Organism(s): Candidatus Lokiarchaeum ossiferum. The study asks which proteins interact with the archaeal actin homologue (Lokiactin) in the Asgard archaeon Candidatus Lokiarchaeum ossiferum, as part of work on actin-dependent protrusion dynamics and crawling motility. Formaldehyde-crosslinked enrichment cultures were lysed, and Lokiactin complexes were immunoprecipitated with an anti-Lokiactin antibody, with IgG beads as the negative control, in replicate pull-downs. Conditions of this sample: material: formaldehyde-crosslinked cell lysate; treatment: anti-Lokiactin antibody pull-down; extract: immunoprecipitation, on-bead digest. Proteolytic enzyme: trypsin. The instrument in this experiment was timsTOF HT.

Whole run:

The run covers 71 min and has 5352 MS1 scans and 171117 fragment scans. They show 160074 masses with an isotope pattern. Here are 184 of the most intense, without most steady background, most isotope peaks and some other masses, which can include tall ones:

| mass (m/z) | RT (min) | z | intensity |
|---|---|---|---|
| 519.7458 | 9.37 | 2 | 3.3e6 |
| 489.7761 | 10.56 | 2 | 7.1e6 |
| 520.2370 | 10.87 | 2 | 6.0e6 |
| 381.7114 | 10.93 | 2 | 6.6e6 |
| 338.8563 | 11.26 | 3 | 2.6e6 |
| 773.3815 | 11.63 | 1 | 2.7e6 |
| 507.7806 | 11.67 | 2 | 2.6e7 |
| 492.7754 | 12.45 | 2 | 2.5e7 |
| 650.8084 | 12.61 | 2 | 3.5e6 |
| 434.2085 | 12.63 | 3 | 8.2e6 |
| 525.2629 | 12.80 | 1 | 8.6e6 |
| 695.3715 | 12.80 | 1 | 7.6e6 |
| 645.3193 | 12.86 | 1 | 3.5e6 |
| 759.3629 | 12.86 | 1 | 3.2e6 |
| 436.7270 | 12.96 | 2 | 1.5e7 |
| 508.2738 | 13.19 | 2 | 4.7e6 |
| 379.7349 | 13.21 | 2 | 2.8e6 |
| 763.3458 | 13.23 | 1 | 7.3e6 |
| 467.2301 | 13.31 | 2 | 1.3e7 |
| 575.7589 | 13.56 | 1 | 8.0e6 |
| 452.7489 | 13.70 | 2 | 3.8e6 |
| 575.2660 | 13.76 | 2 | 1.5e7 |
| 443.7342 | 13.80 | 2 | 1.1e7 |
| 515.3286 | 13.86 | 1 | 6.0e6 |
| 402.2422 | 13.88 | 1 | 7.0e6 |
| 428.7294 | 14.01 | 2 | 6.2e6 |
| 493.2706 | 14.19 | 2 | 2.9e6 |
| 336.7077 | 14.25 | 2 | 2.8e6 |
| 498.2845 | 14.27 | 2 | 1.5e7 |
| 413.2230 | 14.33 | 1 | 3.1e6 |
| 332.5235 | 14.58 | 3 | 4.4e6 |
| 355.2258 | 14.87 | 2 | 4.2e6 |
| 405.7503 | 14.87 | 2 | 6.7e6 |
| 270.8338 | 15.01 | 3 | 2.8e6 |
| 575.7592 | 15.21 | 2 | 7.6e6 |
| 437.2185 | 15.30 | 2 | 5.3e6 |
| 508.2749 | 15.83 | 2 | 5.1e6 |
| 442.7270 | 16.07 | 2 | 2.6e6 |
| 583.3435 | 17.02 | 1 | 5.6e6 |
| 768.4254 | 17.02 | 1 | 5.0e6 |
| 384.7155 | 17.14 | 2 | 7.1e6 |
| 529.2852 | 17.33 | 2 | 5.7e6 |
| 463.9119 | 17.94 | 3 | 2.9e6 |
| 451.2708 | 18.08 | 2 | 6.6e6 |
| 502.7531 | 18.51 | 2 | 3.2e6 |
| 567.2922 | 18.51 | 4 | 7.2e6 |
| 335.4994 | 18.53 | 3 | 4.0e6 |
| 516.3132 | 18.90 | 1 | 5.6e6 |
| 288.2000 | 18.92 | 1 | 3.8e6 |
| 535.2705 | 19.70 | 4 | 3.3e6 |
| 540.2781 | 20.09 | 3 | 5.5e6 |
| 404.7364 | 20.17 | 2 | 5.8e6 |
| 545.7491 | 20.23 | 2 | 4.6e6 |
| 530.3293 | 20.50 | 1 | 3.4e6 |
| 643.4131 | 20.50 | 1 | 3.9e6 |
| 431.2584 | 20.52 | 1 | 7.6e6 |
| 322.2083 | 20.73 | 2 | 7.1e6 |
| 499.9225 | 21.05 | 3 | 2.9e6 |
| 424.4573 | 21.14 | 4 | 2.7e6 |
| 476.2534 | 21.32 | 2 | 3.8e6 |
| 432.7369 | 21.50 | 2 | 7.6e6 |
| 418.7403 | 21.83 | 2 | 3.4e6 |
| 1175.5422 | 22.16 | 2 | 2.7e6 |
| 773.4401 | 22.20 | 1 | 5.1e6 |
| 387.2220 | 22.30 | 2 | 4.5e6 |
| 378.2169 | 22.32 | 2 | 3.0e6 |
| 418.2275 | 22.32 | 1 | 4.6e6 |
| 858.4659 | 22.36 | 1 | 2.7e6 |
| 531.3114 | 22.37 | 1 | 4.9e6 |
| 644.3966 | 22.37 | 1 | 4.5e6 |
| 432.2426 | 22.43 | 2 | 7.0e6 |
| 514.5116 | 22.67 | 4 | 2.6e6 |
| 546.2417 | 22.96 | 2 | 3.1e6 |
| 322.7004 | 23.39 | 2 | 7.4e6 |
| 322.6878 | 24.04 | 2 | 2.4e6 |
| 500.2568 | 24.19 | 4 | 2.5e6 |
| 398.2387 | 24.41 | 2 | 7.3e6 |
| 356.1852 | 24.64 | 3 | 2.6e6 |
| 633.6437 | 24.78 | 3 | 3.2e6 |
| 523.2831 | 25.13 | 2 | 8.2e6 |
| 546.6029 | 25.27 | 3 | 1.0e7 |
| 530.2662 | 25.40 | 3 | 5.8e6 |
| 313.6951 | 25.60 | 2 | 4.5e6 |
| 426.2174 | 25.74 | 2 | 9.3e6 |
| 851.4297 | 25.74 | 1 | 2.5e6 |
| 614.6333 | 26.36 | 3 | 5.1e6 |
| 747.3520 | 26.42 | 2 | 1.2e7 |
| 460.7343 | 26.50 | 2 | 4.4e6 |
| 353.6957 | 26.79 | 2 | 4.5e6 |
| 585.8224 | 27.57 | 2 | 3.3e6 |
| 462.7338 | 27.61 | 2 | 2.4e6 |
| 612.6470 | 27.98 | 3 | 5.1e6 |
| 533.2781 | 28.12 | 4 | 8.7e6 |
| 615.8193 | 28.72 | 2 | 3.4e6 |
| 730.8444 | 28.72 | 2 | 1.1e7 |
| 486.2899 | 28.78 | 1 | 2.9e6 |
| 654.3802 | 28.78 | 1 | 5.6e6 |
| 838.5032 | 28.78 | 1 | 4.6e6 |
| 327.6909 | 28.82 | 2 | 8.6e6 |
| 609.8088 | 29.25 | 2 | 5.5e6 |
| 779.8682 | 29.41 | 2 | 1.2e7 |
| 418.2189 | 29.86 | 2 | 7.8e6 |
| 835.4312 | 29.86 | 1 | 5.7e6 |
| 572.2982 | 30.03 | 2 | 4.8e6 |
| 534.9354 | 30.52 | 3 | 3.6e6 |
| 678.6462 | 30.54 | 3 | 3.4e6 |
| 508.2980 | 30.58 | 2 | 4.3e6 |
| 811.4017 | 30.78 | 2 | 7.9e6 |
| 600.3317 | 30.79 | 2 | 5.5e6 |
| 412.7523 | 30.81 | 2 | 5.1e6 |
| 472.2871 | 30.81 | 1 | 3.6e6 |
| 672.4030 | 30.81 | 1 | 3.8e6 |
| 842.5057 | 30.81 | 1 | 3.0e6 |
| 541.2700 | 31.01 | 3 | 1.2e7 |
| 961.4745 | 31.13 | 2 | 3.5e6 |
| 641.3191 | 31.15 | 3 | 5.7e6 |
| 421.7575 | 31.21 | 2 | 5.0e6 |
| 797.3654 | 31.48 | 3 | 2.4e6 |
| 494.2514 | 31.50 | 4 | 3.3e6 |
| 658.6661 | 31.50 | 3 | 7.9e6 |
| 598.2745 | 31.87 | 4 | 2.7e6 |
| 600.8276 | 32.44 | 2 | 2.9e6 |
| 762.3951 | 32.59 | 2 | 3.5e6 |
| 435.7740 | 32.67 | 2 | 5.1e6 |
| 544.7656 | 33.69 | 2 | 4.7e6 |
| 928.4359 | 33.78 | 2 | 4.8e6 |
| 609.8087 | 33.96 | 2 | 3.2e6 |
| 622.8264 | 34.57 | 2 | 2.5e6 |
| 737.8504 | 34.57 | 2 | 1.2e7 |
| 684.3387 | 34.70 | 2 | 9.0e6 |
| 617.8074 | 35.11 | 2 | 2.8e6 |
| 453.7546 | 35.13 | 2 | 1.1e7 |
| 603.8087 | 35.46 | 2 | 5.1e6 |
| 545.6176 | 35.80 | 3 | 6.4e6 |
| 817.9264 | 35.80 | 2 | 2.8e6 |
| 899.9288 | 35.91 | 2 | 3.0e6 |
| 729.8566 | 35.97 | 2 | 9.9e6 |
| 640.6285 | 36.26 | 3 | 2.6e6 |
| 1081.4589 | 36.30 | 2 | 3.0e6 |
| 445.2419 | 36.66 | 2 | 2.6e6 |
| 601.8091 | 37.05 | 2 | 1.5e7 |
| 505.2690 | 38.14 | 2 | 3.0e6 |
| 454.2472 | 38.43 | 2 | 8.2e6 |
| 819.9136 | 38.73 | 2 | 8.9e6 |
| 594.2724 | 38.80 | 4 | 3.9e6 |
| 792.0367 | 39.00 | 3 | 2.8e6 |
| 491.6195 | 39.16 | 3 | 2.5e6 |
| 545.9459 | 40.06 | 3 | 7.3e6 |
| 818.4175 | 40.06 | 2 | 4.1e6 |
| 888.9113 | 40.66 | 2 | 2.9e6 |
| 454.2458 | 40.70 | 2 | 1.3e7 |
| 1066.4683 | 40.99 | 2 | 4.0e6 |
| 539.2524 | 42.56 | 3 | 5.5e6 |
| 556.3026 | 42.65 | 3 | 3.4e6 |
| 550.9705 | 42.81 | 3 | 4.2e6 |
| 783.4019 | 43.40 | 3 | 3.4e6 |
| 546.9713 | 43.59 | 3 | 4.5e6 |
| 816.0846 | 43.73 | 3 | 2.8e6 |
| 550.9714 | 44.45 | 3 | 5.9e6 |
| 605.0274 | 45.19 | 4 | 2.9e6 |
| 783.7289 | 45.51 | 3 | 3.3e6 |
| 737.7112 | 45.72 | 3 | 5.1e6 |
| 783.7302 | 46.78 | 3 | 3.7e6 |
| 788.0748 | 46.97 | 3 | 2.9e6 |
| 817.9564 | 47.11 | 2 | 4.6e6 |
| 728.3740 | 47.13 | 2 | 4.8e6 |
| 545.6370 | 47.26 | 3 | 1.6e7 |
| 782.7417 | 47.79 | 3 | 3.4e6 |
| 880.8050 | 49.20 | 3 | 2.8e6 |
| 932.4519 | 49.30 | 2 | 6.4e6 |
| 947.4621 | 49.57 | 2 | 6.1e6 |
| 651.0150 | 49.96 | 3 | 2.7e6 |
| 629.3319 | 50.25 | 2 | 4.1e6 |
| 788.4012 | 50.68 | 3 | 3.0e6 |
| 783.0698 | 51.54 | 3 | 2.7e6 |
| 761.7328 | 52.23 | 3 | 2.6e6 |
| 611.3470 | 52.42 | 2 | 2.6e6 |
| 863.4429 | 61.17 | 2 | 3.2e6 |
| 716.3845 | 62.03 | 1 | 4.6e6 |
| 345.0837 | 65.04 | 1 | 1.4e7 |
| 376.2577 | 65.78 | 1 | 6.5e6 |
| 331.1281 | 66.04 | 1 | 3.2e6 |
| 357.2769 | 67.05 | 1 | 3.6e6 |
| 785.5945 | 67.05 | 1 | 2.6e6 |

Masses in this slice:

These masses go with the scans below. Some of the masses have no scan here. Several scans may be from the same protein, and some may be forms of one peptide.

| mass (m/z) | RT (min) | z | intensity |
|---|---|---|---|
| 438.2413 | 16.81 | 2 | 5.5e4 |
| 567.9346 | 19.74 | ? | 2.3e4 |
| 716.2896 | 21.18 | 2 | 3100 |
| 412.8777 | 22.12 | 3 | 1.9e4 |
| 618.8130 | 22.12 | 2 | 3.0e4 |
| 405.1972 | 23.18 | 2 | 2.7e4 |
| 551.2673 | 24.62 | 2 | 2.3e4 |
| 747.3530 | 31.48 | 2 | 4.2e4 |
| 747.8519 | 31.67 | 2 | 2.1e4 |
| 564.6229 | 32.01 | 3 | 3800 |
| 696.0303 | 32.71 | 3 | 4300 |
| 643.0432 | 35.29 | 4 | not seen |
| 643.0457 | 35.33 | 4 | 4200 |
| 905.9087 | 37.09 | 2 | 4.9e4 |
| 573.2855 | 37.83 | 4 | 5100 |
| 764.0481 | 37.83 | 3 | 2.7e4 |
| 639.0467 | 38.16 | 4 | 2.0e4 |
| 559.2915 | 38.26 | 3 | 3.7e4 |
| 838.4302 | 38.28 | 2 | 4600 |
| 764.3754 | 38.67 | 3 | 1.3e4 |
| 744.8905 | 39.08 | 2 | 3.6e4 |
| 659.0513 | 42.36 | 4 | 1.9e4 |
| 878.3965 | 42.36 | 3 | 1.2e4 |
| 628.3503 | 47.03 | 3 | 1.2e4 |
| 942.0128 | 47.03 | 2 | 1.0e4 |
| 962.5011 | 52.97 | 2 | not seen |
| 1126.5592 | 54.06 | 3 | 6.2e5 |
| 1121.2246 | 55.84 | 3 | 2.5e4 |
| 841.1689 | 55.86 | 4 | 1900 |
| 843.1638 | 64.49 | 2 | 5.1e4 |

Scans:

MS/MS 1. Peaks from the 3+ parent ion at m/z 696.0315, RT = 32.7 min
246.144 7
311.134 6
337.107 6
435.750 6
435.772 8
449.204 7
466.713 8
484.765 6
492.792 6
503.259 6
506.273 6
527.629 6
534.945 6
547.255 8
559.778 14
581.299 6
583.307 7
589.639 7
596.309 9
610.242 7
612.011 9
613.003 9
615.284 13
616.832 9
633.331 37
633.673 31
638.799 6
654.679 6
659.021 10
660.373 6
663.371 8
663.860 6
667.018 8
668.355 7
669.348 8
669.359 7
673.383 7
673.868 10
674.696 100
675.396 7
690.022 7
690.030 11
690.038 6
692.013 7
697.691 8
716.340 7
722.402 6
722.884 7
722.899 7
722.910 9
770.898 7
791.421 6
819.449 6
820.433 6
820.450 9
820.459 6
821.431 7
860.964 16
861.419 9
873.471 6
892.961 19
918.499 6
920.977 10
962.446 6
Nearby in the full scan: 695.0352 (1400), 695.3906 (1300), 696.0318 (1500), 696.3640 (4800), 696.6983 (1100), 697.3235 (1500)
Fragment assignments: 449.204 [b4], 484.765 [b9^2], 559.778 [y11^2], 583.307 [b12-H2O^2], 663.860 [y13-H2O^2], 667.018 [y19^3], 668.355 [b14-H2O^2], 674.696 [precursor-CH4SO^3], 690.022 [precursor-H2O^3], 716.340 [y6-NH3], 722.402 [y14^2], 722.899 [y14^2+i], 722.910 [y14^2+i], 819.449 [y16^2], 860.964 [y17-CH4SO^2], 892.961 [y17^2], 920.977 [b18^2]
Assignment: STLM(ox)GHVLIASGAVSDREAR (0.90)
Protein: Elongation factor 1-alpha (tuf, A0ABY6HQ50)

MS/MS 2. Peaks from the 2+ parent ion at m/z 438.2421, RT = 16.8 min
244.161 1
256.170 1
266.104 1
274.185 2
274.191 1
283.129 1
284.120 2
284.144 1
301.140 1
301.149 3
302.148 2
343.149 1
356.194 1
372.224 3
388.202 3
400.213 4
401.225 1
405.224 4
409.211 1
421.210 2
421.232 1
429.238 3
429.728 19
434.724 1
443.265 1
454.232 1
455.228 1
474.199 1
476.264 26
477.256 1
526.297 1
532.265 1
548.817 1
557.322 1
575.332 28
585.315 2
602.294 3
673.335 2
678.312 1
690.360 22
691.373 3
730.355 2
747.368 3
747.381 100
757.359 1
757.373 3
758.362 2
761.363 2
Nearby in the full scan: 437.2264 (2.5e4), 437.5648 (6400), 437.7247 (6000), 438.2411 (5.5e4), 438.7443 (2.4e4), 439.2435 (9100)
Fragment assignments: 274.185 [y2], 284.120 [b3-NH3], 301.149 [b3], 372.224 [a4], 388.202 [y3-NH3], 400.213 [b4], 405.224 [y3], 429.238 [precursor-H2O^2], 429.728 [precursor-NH3^2], 454.232 [b5-NH3], 476.264 [y4], 575.332 [y5], 602.294 [b6], 673.335 [y6-NH3], 690.360 [y6], 730.355 [y7-NH3], 747.381 [y7]
Assignment: KGDVAMVR (0.99)
Protein: Elongation factor 1-alpha (tuf, A0ABY6HQ50)

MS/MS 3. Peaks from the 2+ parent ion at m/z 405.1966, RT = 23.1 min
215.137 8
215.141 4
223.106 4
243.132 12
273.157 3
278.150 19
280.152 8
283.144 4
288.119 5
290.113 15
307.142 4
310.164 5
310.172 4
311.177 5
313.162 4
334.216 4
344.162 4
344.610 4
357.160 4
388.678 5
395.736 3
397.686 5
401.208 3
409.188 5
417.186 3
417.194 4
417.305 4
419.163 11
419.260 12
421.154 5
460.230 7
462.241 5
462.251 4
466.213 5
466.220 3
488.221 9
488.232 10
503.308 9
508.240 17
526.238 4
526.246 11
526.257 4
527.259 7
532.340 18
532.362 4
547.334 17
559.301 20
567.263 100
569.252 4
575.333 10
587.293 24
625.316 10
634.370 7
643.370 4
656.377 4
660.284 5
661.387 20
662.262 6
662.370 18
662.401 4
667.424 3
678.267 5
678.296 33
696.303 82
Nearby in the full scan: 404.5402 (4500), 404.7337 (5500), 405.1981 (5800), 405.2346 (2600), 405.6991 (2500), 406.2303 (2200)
Fragment assignments: 215.141 [a2], 243.132 [b2], 278.150 [y2], 288.119 [internal-ETG], 290.113 [internal-TGM], 401.208 [b4], 409.188 [y3], 421.154 [internal-TGMM], 466.213 [y4], 567.263 [y5], 678.296 [y6-H2O], 696.303 [y6]
Assignment: IETGMMK (0.99)
Protein: Elongation factor 1-alpha (tuf, A0ABY6HQ50)

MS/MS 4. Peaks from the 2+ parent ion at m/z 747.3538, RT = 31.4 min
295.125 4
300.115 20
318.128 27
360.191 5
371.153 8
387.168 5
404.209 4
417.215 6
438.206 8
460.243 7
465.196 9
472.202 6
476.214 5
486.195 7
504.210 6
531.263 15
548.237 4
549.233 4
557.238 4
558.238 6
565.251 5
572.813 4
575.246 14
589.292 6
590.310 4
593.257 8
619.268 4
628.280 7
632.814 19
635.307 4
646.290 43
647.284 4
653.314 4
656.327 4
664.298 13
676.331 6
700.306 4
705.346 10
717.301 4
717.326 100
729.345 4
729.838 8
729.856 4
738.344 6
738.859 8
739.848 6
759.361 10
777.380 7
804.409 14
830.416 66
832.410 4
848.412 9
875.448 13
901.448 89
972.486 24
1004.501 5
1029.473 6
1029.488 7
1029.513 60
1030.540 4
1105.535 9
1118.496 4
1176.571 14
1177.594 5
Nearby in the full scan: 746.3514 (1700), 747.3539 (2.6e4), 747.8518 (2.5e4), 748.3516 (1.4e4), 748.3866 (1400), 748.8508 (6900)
Fragment assignments: 300.115 [b3-H2O], 318.128 [b3], 417.215 [y4], 465.196 [b4], 504.210 [b5-H2O], 531.263 [y5], 575.246 [b6-H2O], 593.257 [b6], 628.280 [y6-H2O], 646.290 [y6], 653.314 [y13^2], 664.298 [b7], 700.306 [y7-NH3], 717.326 [y7], 738.344 [precursor-H2O^2], 759.361 [b8-H2O], 777.380 [b8], 830.416 [y8], 848.412 [b9], 901.448 [y9], 972.486 [y10], 1029.513 [y11], 1176.571 [y12]
Assignment: TSEFGAAIADNGQGR (0.99)
Protein: Elongation factor 1-alpha (tuf, A0ABY6HQ50)
Further peaks fit a co-eluting peptide: GETTTEAVDAATAEK [z=2] - 705.346 [y7], 804.409 [y8], 875.448 [y9], 1105.535 [y11]

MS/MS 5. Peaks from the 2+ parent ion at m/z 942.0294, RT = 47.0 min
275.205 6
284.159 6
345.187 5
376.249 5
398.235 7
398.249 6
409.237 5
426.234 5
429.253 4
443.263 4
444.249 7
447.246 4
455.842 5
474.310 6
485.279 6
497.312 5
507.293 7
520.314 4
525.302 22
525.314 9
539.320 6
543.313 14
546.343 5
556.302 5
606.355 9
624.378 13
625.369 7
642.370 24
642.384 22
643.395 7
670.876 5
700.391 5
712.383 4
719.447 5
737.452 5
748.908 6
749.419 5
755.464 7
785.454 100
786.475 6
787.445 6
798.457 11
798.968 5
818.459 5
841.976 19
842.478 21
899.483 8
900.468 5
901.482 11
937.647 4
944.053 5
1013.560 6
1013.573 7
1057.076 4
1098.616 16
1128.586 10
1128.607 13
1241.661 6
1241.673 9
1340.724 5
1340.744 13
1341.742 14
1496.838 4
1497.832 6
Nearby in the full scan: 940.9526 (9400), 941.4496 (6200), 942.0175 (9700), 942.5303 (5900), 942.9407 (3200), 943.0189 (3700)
Fragment assignments: 275.205 [y2], 376.249 [y3], 426.234 [b5-H2O], 444.249 [b5], 507.293 [y10^2], 525.302 [b6-H2O], 543.313 [b6], 624.378 [b7-H2O], 642.384 [b7], 670.876 [y13^2], 737.452 [b8-H2O], 748.908 [y15^2], 755.464 [b8], 785.454 [y8], 798.457 [y16^2], 841.976 [y17^2], 842.478 [y17^2+i], 900.468 [y9], 1013.560 [y10], 1098.616 [b11], 1128.586 [y11], 1241.673 [y12], 1340.744 [y13], 1341.742 [y13+i], 1496.838 [y15], 1497.832 [y15+i]
Assignment: TVSVGVVLDIDPGSAPTKK (0.99)
Protein: Elongation factor 1-alpha (tuf, A0ABY6HQ50)

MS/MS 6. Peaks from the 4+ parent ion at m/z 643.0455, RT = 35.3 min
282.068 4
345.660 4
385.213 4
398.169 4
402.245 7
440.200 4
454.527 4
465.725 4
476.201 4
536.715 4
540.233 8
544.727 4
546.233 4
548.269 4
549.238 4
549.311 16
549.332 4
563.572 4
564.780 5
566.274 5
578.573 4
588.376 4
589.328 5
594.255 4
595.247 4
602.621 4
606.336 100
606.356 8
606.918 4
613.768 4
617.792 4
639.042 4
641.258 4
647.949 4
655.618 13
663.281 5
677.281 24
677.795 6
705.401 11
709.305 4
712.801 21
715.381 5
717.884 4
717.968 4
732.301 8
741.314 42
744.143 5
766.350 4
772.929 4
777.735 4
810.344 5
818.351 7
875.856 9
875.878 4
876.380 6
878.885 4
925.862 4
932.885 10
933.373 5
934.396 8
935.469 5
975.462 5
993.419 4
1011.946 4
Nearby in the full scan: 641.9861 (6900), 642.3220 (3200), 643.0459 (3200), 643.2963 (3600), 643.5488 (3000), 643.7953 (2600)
Fragment assignments: no assignments
Assignment: unassigned

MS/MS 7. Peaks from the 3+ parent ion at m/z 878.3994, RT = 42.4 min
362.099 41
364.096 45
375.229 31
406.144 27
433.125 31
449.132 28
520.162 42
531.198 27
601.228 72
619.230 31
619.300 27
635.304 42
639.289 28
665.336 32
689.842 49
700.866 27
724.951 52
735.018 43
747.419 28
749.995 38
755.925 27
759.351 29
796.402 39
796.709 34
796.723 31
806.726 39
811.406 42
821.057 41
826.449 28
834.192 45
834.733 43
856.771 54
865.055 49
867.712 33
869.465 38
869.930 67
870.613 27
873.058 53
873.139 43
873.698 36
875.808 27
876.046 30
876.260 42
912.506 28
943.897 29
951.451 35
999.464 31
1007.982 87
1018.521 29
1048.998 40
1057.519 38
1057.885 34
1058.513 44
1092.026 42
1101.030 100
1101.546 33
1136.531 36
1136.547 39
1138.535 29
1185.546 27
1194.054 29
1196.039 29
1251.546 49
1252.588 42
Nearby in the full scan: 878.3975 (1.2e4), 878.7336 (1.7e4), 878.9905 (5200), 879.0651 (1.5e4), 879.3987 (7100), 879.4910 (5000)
Fragment assignments: 362.099 [b3], 375.229 [y3], 520.162 [b5], 601.228 [b6-H2O], 619.230 [b6], 619.300 [y5], 943.897 [b16^2], 999.464 [y16-NH3^2], 1007.982 [y16^2], 1048.998 [y17-NH3^2], 1057.519 [y17^2], 1092.026 [y18-H2O^2], 1101.030 [y18^2], 1136.547 [y19^2], 1185.546 [y20-NH3^2], 1194.054 [y20^2]
Assignment: MDDASVNYSEERFNEVKDEVTR (0.90)
Protein: Elongation factor 1-alpha (tuf, A0ABY6HQ50)

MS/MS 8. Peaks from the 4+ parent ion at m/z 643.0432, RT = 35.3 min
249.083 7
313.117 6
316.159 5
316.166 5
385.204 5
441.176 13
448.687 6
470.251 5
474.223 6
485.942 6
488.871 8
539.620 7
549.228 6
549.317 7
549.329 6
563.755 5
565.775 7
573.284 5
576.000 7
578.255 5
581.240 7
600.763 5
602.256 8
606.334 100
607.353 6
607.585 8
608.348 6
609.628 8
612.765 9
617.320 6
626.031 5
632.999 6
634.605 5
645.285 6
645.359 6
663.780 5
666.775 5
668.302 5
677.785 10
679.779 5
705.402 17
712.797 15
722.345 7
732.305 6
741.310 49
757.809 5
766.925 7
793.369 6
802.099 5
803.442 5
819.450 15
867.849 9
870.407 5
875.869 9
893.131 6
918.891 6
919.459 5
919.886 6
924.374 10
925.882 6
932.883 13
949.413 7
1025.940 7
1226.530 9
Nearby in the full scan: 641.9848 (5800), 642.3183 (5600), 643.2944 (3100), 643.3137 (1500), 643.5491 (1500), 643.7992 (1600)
Fragment assignments: 549.317 [y4], 573.284 [y11^2], 606.334 [y5], 612.765 [b10^2], 705.402 [y6], 712.797 [b12^2], 732.305 [b13-H2O^2], 741.310 [b13^2], 819.450 [y7], 875.869 [b16^2], 924.374 [b17-NH3^2], 932.883 [b17^2], 949.413 [b8]
Assignment: SIEMHHE(me)AM(ox)QEAGPGDNVGFNIR (0.20); else SIE(me)MHHEAM(ox)QEAGPGDNVGFNIR (0.15)
The doubt is over which residue is modified.
Protein: Elongation factor 1-alpha (tuf, A0ABY6HQ50), if the peptide is right

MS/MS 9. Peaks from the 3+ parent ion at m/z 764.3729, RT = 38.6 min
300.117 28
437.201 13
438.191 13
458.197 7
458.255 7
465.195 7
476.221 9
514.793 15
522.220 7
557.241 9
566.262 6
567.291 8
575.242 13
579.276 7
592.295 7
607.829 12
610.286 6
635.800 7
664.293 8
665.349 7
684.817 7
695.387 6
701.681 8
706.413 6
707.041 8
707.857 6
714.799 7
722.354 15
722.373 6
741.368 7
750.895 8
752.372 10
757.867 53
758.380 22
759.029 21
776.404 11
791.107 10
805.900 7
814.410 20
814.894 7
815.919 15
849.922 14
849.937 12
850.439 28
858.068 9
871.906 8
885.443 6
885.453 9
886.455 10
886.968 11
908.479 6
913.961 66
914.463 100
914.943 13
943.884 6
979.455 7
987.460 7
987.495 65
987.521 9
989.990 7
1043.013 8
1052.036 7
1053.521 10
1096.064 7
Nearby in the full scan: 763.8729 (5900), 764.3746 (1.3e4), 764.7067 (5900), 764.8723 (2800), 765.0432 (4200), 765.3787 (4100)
Fragment assignments: 300.117 [b3-H2O], 437.201 [a4], 465.195 [b4], 514.793 [y9^2], 522.220 [b5], 575.242 [b6-H2O], 664.293 [b7], 701.681 [y20^3], 722.354 [y13^2], 757.867 [y14^2], 758.380 [precursor-H2O^3], 805.900 [y15-NH3^2], 814.410 [y15^2], 849.937 [y16^2], 871.906 [b17^2], 885.453 [y17^2], 913.961 [y18^2], 914.463 [y18^2+i], 987.495 [y19^2], 1043.013 [y20-H2O^2], 1052.036 [y20^2]
Assignment: TSEFGAAIADN(deam)GQGREHAFLAK (0.35); else TSEFGAAIADNGQ(deam)GREHAFLAK (0.30)
The doubt is over which residue is modified.
Protein: Elongation factor 1-alpha (tuf, A0ABY6HQ50), if the peptide is right

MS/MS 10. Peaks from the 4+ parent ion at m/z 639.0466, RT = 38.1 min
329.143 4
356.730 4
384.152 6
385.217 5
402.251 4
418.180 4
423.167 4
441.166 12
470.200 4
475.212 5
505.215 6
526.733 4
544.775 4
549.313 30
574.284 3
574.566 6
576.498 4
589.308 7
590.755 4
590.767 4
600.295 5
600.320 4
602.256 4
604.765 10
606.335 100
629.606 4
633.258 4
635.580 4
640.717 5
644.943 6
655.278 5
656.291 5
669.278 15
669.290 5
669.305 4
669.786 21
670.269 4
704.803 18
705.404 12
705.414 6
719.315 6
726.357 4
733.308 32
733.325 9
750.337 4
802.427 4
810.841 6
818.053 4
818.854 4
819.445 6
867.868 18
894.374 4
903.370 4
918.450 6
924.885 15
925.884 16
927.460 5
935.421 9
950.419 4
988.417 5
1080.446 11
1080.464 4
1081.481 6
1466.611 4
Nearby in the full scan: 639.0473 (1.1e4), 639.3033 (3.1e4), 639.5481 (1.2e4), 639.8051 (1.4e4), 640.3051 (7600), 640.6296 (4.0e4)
Fragment assignments: 329.143 [internal-QEA], 384.152 [internal-PGDN], 385.217 [y3-NH3], 402.251 [y3], 418.180 [internal-HHE(me)], 470.200 [b12^3], 475.212 [b8^2], 544.775 [y10^2], 549.313 [y4], 589.308 [y5-NH3], 600.295 [y12-NH3^2], 604.765 [b10^2], 606.335 [y5], 669.290 [b11^2], 704.803 [b12^2], 705.404 [y6], 733.308 [b13^2], 802.427 [y7-NH3], 819.445 [y7], 867.868 [b16^2], 924.885 [b17^2], 1080.464 [b9]
Assignment: SIEMHHE(me)AMQEAGPGDNVGFNIR (0.80); else SIE(me)MHHEAMQEAGPGDNVGFNIR (0.05)
The doubt is over which residue is modified.
Protein: Elongation factor 1-alpha (tuf, A0ABY6HQ50)

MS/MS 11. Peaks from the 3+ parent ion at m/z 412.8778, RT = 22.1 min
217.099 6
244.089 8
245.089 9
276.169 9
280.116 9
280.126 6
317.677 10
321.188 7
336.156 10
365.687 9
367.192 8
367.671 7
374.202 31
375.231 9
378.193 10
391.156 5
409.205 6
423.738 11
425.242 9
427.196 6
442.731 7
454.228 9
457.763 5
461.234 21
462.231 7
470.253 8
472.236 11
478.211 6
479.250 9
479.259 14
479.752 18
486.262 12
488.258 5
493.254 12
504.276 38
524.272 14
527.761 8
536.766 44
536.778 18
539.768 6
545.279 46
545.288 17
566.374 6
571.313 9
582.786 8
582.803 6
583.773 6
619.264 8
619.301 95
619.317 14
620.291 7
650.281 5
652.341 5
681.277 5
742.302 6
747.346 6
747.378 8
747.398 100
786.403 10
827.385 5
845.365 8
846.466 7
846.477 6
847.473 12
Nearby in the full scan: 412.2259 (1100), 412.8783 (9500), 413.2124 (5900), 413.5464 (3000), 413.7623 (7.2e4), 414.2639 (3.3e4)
Fragment assignments: 245.089 [b2-NH3], 276.169 [y2], 365.687 [y6-NH3^2], 374.202 [y6^2], 375.231 [y3], 391.156 [b3], 423.738 [y7^2], 472.236 [internal-EVKD], 479.250 [y8-H2O^2], 486.262 [y4-H2O], 488.258 [y8^2], 504.276 [y4], 536.766 [y9-NH3^2], 545.279 [y9^2], 619.301 [y5], 747.398 [y6], 845.365 [b7-NH3], 846.466 [y7]
Assignment: FNEVKDEVTR (0.99)
Protein: Elongation factor 1-alpha (tuf, A0ABY6HQ50)

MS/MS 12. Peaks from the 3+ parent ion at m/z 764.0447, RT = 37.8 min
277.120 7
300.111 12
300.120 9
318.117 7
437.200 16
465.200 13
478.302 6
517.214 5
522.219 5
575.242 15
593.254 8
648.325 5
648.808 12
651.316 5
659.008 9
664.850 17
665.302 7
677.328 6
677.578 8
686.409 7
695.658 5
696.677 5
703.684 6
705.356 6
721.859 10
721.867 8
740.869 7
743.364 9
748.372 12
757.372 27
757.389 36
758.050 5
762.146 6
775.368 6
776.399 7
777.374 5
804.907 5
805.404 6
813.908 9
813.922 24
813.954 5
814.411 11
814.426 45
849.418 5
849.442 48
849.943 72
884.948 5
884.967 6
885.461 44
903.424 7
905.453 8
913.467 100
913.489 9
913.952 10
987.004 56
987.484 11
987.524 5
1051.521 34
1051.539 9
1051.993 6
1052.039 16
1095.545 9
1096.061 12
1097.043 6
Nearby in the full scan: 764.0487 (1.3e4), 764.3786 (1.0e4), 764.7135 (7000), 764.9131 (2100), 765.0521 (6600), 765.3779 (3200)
Relative to scan 4, the neutral mass is about 796.42 Da heavier. Recurring here: scan 4's b4, b6 and b8. Moved by the same mass, divided by the ion's charge: scan 4's y13^2 to 1051.521 (y20^2 here).
Fragment assignments: 277.120 [internal-EF], 300.120 [b3-H2O], 437.200 [a4], 465.200 [b4], 478.302 [y4], 522.219 [b5], 575.242 [b6-H2O], 593.254 [b6], 686.409 [y6], 721.859 [y13^2], 748.372 [y14-H2O^2], 757.372 [y14^2], 758.050 [precursor-H2O^3], 777.374 [b8], 804.907 [y15-H2O^2], 805.404 [y15-NH3^2], 813.922 [y15^2], 814.426 [y15^2+i], 849.442 [y16^2], 849.943 [y16^2+i], 884.967 [y17^2], 913.467 [y18^2], 987.004 [y19^2], 1051.521 [y20^2]
Assignment: TSEFGAAIADNGQGREHAFLAK (0.90)
Protein: Elongation factor 1-alpha (tuf, A0ABY6HQ50)

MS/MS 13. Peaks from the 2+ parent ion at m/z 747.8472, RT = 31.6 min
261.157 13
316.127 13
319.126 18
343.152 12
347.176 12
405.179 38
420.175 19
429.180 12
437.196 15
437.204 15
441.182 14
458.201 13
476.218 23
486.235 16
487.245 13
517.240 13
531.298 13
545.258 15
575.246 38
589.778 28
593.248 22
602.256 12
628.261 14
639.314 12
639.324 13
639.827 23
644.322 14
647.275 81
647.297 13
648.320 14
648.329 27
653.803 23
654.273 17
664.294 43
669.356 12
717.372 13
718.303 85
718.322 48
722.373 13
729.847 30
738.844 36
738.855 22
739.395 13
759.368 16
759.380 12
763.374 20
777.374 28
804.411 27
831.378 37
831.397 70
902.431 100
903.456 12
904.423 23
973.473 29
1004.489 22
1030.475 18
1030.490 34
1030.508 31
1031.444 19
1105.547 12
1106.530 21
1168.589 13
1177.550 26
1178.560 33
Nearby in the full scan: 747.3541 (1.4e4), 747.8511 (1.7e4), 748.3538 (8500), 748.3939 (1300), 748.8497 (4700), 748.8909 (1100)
Compared with scan 4, the neutral mass is about 0.99 Da heavier. Recurring here: that scan's b6, b7 and b8. Moved by the same mass: scan 4's y6 to 647.275, y7 to 718.303, y8 to 831.397, y9 to 902.431, y10 to 973.473.
Fragment assignments: 405.179 [internal-EFGA], 487.245 [y10^2], 575.246 [b6-H2O], 593.248 [b6], 647.275 [y6], 653.803 [y13^2], 664.294 [b7], 718.303 [y7], 738.844 [precursor-H2O^2], 759.368 [b8-H2O], 777.374 [b8], 831.397 [y8], 902.431 [y9], 973.473 [y10], 1030.490 [y11], 1177.550 [y12], 1178.560 [y12+i]
Assignment: TSEFGAAIADN(deam)GQGR (0.75); else TSEFGAAIADNGQ(deam)GR (0.15)
The doubt is over which residue is modified.
Protein: Elongation factor 1-alpha (tuf, A0ABY6HQ50)

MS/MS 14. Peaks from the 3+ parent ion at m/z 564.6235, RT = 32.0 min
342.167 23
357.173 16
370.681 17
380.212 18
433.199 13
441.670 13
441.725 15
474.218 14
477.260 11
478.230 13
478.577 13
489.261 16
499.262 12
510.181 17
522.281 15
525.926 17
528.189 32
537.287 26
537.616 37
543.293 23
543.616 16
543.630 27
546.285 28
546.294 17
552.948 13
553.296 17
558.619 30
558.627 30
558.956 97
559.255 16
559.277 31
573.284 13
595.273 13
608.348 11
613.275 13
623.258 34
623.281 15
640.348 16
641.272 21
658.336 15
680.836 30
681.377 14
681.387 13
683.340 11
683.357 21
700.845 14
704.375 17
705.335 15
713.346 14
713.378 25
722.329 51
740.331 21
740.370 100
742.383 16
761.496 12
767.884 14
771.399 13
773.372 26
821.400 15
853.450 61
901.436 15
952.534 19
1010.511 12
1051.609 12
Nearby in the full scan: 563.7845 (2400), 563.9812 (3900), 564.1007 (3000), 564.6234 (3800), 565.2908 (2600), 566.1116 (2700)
Fragment assignments: 370.681 [y7^2], 433.199 [y4], 510.181 [b4-H2O], 528.189 [b4], 546.285 [y5], 558.619 [precursor-H2O^3], 558.956 [precursor-NH3^3], 613.275 [a5], 623.258 [b5-H2O], 641.272 [b5], 681.377 [y13-CH4SO^2], 683.340 [y6], 704.375 [y13-H2O^2], 713.378 [y13^2], 722.329 [b6-H2O], 740.331 [b6], 740.370 [y7], 773.372 [b14^2], 821.400 [b7-H2O], 853.450 [y8], 952.534 [y9], 1051.609 [y10]
Assignment: EHM(ox)NLVVIGHIDNGK (0.99)
Protein: Elongation factor 1-alpha (tuf, A0ABY6HQ50)

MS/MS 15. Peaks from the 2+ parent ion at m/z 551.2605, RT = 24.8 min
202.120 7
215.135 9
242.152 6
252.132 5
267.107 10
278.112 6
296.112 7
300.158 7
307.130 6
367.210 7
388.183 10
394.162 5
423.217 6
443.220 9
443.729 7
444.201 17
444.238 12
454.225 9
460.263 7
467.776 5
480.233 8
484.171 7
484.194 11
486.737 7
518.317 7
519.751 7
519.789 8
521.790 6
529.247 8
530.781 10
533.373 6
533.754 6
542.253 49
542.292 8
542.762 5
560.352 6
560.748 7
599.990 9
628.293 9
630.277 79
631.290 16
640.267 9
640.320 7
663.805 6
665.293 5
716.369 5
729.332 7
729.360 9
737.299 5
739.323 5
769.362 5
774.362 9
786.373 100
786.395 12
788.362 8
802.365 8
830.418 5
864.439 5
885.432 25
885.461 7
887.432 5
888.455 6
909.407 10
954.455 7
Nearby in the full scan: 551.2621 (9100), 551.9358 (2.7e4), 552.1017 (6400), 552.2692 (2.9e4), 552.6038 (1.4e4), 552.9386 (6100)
Fragment assignments: 307.130 [y4-NH3^2], 443.220 [y7^2], 444.201 [y3], 454.225 [b5-H2O], 480.233 [internal-GVWH], 484.171 [internal-WHC(cam)], 486.737 [y8^2], 542.253 [precursor-H2O^2], 630.277 [y4], 640.320 [b6-H2O], 729.360 [y5], 786.373 [y6], 885.432 [y7], 954.455 [y8-H2O]
Assignment: ESVGVWHC(cam)K (0.99)
Protein: Large ribosomal subunit protein eL43 (rpl37ae, A0ABY6HSC6)

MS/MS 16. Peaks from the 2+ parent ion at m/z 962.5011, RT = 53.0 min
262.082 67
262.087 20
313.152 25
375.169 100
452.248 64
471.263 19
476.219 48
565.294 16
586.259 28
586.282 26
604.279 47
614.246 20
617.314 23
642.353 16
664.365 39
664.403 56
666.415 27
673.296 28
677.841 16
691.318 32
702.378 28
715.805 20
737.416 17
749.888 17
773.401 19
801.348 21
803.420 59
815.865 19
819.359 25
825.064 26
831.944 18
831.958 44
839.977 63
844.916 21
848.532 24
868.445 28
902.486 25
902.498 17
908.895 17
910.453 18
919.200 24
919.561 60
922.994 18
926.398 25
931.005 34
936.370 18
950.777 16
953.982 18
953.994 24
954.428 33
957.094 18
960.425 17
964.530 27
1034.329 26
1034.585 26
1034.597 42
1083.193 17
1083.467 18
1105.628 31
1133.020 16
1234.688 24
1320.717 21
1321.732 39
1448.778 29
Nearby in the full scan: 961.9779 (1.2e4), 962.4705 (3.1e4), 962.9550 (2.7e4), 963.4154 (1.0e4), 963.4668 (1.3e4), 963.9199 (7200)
Fragment assignments: 262.087 [b2], 375.169 [b3], 452.248 [y4], 476.219 [b4], 586.259 [b6-H2O], 604.279 [b6], 664.403 [y6], 673.296 [b7-H2O], 691.318 [b7], 801.348 [b8-H2O], 819.359 [b8], 831.958 [y17^2], 848.532 [y8], 919.561 [y9], 953.982 [precursor-NH3^2], 1034.585 [y10], 1105.628 [y11], 1320.717 [y13], 1448.778 [y15]
Assignment: NM(ox)ITGASQADAAILVFSAK (0.99)
Protein: Elongation factor 1-alpha (tuf, A0ABY6HQ50)

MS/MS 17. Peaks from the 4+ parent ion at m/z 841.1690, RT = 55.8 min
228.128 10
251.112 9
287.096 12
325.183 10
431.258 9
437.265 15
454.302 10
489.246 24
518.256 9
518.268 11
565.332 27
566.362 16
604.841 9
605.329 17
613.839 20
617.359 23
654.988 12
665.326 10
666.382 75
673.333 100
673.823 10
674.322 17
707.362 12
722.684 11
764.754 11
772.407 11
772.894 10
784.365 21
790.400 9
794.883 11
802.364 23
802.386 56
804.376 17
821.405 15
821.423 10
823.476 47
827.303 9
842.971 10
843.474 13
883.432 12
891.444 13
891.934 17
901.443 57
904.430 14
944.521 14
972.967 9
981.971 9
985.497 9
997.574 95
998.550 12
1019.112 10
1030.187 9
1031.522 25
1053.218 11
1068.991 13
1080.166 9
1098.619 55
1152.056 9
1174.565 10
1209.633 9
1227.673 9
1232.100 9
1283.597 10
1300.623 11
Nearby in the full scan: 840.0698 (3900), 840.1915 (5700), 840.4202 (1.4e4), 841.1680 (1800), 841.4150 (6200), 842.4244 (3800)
Fragment assignments: 489.246 [y4], 673.333 [y6], 673.823 [b12^2], 784.365 [y7-H2O], 802.386 [y7], 821.423 [b15^2], 883.432 [y8-H2O], 891.444 [b17-H2O^2], 891.934 [b17-NH3^2], 901.443 [y8], 972.967 [b18-H2O^2], 981.971 [b18^2], 1031.522 [b19^2], 1174.565 [b22^2], 1283.597 [y12-NH3], 1300.623 [y12]
Assignment: IVGYNTEADVHFVPVSAYVGDNLVEPSPNMK (0.90)
Protein: Elongation factor 1-alpha (tuf, A0ABY6HQ50)

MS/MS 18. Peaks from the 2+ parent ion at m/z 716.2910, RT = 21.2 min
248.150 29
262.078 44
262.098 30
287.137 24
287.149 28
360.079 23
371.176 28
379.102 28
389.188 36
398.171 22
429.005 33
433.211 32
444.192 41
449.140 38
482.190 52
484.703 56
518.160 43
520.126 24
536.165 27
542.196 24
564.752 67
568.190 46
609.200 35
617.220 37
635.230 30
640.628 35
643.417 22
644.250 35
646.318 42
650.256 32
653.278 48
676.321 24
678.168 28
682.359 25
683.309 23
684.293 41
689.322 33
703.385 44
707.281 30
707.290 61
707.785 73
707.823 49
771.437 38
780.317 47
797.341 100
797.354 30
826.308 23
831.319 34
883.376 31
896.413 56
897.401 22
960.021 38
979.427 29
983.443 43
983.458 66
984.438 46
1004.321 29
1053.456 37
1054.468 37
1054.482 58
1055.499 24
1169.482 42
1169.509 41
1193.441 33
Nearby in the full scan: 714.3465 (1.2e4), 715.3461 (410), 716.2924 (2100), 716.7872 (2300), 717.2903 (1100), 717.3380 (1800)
Fragment assignments: 287.137 [y2-NH3], 360.079 [b3-H2O], 433.211 [y3], 449.140 [b4], 518.160 [b5-H2O], 536.165 [b5], 617.220 [b6-H2O], 635.230 [b6], 683.309 [y5], 684.293 [precursor-CH4SO^2], 707.281 [precursor-H2O^2], 707.785 [precursor-NH3^2], 780.317 [y6-NH3], 797.341 [y6], 896.413 [y7], 983.443 [y8], 984.438 [y8+i], 1054.482 [y9], 1169.509 [y10]
Assignment: M(ox)DDASVNYSEER (0.99)
Protein: Elongation factor 1-alpha (tuf, A0ABY6HQ50)

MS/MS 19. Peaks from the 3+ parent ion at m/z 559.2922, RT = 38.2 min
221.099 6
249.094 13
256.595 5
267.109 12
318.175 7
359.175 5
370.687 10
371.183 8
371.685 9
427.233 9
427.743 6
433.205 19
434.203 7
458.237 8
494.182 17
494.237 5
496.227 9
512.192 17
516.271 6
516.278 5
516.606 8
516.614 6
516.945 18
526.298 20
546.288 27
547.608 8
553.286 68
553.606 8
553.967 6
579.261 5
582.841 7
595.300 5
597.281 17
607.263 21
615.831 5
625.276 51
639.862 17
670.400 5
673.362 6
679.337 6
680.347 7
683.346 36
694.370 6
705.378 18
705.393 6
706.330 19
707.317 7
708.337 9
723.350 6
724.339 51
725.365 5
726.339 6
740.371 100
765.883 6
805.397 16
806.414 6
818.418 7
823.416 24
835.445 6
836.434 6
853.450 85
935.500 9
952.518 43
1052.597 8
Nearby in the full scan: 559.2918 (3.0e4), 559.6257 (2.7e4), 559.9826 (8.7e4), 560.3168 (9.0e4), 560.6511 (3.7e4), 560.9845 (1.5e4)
Compared with scan 14, the neutral mass is about 15.99 Da lighter. The peaks in common include that scan's y4, y5, y6, y7, y7^2, y8 and y9. Moved by the same mass, divided by the ion's charge: scan 14's b4 to 512.192, b5 to 625.276, b6 to 724.339, y13^2 to 705.378.
Fragment assignments: 249.094 [b2-H2O], 256.595 [b4^2], 267.109 [b2], 318.175 [y3], 359.175 [internal-MNL], 370.687 [y7^2], 427.233 [y8^2], 433.205 [y4], 494.182 [b4-H2O], 512.192 [b4], 516.278 [y14^3], 516.614 [y14^3+i], 526.298 [y10^2], 546.288 [y5], 553.286 [precursor-H2O^3], 553.606 [precursor-NH3^3], 582.841 [y11^2], 597.281 [a5], 607.263 [b5-H2O], 625.276 [b5], 639.862 [y12^2], 683.346 [y6], 705.378 [y13^2], 706.330 [b6-H2O], 707.317 [b6-NH3], 723.350 [y7-NH3], 724.339 [b6], 740.371 [y7], 805.397 [b7-H2O], 823.416 [b7], 835.445 [y8-H2O], 836.434 [y8-NH3], 853.450 [y8], 935.500 [y9-NH3], 952.518 [y9]
Assignment: EHMNLVVIGHIDNGK (0.99)
Protein: Elongation factor 1-alpha (tuf, A0ABY6HQ50)

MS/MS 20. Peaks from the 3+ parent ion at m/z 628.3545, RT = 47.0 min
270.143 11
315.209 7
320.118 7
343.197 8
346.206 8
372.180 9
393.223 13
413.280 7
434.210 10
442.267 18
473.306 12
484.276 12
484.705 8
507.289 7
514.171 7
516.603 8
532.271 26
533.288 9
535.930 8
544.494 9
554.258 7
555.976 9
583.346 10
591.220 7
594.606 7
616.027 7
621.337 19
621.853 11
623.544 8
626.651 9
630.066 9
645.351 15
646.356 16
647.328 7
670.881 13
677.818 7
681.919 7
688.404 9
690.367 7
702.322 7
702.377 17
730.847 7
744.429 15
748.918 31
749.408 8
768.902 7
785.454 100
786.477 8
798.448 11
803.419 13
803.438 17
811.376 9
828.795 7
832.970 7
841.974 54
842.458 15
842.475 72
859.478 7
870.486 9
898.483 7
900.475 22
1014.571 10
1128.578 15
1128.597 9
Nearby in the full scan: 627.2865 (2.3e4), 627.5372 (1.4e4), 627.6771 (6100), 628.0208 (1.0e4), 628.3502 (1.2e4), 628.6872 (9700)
The same neutral mass as scan 5, in a different charge state and at about the same time. The peaks in common include that scan's y8, y9, y10^2, y11, y13^2, y15^2, y16^2 and y17^2.
Fragment assignments: 270.143 [b3-H2O], 343.197 [internal-VSVG], 393.223 [y8^2], 473.306 [y4], 507.289 [y10^2], 621.337 [y12^2], 670.881 [y13^2], 688.404 [y7], 748.918 [y15^2], 785.454 [y8], 798.448 [y16^2], 832.970 [y17-H2O^2], 841.974 [y17^2], 842.475 [y17^2+i], 870.486 [b9], 900.475 [y9], 1128.597 [y11]
Assignment: TVSVGVVLDIDPGSAPTKK (0.99)
Protein: Elongation factor 1-alpha (tuf, A0ABY6HQ50)

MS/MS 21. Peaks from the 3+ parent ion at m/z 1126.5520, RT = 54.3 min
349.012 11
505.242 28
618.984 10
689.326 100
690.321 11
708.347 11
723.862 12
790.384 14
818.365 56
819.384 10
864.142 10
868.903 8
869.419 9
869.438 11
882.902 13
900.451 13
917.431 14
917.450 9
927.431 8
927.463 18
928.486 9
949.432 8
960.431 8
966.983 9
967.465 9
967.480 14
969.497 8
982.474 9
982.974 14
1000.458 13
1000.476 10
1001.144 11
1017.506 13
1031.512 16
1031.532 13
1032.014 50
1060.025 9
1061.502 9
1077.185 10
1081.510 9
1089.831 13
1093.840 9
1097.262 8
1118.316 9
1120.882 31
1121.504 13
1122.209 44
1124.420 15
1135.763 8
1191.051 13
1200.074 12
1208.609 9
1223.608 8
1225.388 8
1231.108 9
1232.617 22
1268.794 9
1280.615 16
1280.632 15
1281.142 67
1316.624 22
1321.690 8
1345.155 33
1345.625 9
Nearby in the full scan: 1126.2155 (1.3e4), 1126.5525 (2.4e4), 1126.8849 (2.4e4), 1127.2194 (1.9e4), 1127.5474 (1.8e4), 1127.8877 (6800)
Relative to scan 17, the neutral mass is about 15.99 Da heavier. The peaks in common include scan 17's b19^2. Moved by the same mass: scan 17's y4 to 505.242, y6 to 689.326, y7 to 818.365, y8 to 917.431, y12 to 1316.624.
Fragment assignments: 505.242 [y4], 689.326 [y6], 708.347 [y13^2], 818.365 [y7], 868.903 [y16^2], 900.451 [b17^2], 917.431 [y8], 966.983 [y18^2], 967.480 [y18^2+i], 1031.512 [b19^2], 1060.025 [b20^2], 1081.510 [y20-NH3^2], 1120.882 [precursor-NH3^3], 1231.108 [b23^2], 1280.632 [b24^2], 1316.624 [y12], 1345.155 [b25^2]
Assignment: IVGYNTEADVHFVPVSAYVGDNLVEPSPNM(ox)K (0.90)
Protein: Elongation factor 1-alpha (tuf, A0ABY6HQ50)

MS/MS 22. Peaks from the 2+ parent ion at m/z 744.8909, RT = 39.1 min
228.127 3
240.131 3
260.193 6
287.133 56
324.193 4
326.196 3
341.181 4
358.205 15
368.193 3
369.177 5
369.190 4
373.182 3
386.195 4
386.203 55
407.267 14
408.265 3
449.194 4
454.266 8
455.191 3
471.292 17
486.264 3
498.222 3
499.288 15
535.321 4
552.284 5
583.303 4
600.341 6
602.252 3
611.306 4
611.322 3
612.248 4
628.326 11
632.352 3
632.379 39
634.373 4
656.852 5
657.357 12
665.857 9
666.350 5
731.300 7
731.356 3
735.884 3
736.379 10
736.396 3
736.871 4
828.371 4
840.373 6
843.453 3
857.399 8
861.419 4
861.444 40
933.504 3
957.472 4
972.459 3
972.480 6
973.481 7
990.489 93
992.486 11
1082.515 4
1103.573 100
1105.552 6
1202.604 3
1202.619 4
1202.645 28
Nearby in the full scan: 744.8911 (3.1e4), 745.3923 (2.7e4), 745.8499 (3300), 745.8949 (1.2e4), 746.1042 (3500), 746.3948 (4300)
Fragment assignments: 260.193 [y2], 287.133 [b3], 358.205 [a4], 368.193 [b4-H2O], 369.177 [b4-NH3], 386.203 [b4], 407.267 [y3], 455.191 [internal-DNPQ], 471.292 [a5], 499.288 [b5], 535.321 [y4], 552.284 [y9^2], 611.306 [b6-NH3], 628.326 [b6], 632.379 [y5], 656.852 [y11-H2O^2], 665.857 [y11^2], 735.884 [precursor-H2O^2], 736.379 [precursor-NH3^2], 840.373 [b8-NH3], 857.399 [b8], 861.444 [y7], 972.480 [y8-H2O], 973.481 [y8-NH3], 990.489 [y8], 1082.515 [b10], 1103.573 [y9], 1202.645 [y10]
Assignment: TGQVIEDNPQFLK (0.99)
Protein: Elongation factor 1-alpha (tuf, A0ABY6HQ50)

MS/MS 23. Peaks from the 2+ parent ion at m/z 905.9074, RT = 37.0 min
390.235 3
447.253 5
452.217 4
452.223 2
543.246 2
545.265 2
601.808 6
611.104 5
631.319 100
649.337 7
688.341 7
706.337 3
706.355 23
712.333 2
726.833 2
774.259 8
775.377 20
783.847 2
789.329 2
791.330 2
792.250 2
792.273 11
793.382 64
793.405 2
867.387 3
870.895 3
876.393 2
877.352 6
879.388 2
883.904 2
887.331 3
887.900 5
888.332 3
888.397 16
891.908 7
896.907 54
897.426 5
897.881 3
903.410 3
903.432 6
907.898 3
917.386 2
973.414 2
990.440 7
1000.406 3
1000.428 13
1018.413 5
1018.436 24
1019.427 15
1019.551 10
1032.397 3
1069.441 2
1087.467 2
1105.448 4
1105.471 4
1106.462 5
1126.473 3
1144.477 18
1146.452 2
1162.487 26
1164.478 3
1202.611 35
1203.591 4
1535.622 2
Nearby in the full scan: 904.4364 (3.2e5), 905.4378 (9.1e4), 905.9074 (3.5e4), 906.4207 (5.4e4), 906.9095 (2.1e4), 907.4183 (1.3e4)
Fragment assignments: no assignments
Assignment: not identified

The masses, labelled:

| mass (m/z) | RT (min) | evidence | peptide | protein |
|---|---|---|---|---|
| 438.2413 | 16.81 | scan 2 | KGDVAMVR | tuf |
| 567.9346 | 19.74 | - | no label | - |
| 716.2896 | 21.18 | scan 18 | M(ox)DDASVNYSEER | tuf |
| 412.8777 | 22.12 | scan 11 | FNEVKDEVTR | tuf |
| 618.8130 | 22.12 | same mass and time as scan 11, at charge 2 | FNEVKDEVTR | tuf |
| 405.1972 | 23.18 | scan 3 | IETGMMK | tuf |
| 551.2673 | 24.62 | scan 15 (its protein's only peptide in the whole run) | ESVGVWHC(cam)K | rpl37ae (rests on one peptide) |
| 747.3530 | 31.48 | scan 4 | TSEFGAAIADNGQGR | tuf |
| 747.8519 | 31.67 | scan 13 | TSEFGAAIADN(deam)GQGR (site uncertain) | tuf |
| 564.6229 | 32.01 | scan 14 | EHM(ox)NLVVIGHIDNGK | tuf |
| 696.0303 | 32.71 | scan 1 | STLM(ox)GHVLIASGAVSDREAR | tuf |
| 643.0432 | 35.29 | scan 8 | SIEMHHE(me)AM(ox)QEAGPGDNVGFNIR (only a guess) | tuf, if the peptide is right |
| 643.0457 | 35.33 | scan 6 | no label | - |
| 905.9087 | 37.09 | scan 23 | no label | - |
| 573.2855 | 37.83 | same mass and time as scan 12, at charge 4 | TSEFGAAIADNGQGREHAFLAK | tuf |
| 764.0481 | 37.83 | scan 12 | TSEFGAAIADNGQGREHAFLAK | tuf |
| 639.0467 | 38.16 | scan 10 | SIEMHHE(me)AMQEAGPGDNVGFNIR (site uncertain) | tuf |
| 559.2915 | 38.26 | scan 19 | EHMNLVVIGHIDNGK | tuf |
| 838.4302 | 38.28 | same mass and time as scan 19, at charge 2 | EHMNLVVIGHIDNGK | tuf |
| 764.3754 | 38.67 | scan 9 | TSEFGAAIADN(deam)GQGREHAFLAK (only a guess) | tuf, if the peptide is right |
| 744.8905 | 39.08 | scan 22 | TGQVIEDNPQFLK | tuf |
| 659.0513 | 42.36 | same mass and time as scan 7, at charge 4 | MDDASVNYSEERFNEVKDEVTR | tuf |
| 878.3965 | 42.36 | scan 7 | MDDASVNYSEERFNEVKDEVTR | tuf |
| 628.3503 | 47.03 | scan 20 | TVSVGVVLDIDPGSAPTKK | tuf |
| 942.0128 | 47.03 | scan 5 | TVSVGVVLDIDPGSAPTKK | tuf |
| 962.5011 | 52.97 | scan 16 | NM(ox)ITGASQADAAILVFSAK | tuf |
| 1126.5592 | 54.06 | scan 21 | IVGYNTEADVHFVPVSAYVGDNLVEPSPNM(ox)K | tuf |
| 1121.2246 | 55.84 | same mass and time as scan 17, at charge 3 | IVGYNTEADVHFVPVSAYVGDNLVEPSPNMK | tuf |
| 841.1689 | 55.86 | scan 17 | IVGYNTEADVHFVPVSAYVGDNLVEPSPNMK | tuf |
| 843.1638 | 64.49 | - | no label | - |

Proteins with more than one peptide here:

- Scans 1, 2, 3, 4, 5, 7, 10, 11, 12, 13, 14, 16, 17, 18, 19, 20, 21 and 22: 14 peptides of Elongation factor 1-alpha (tuf, A0ABY6HQ50). These scans cover residues 6-40, 101-141, 155-176, 180-210, 256-262, 280-302, 374-394 and 423-441 of its 443 residues. Scans 8 and 9 may belong here too.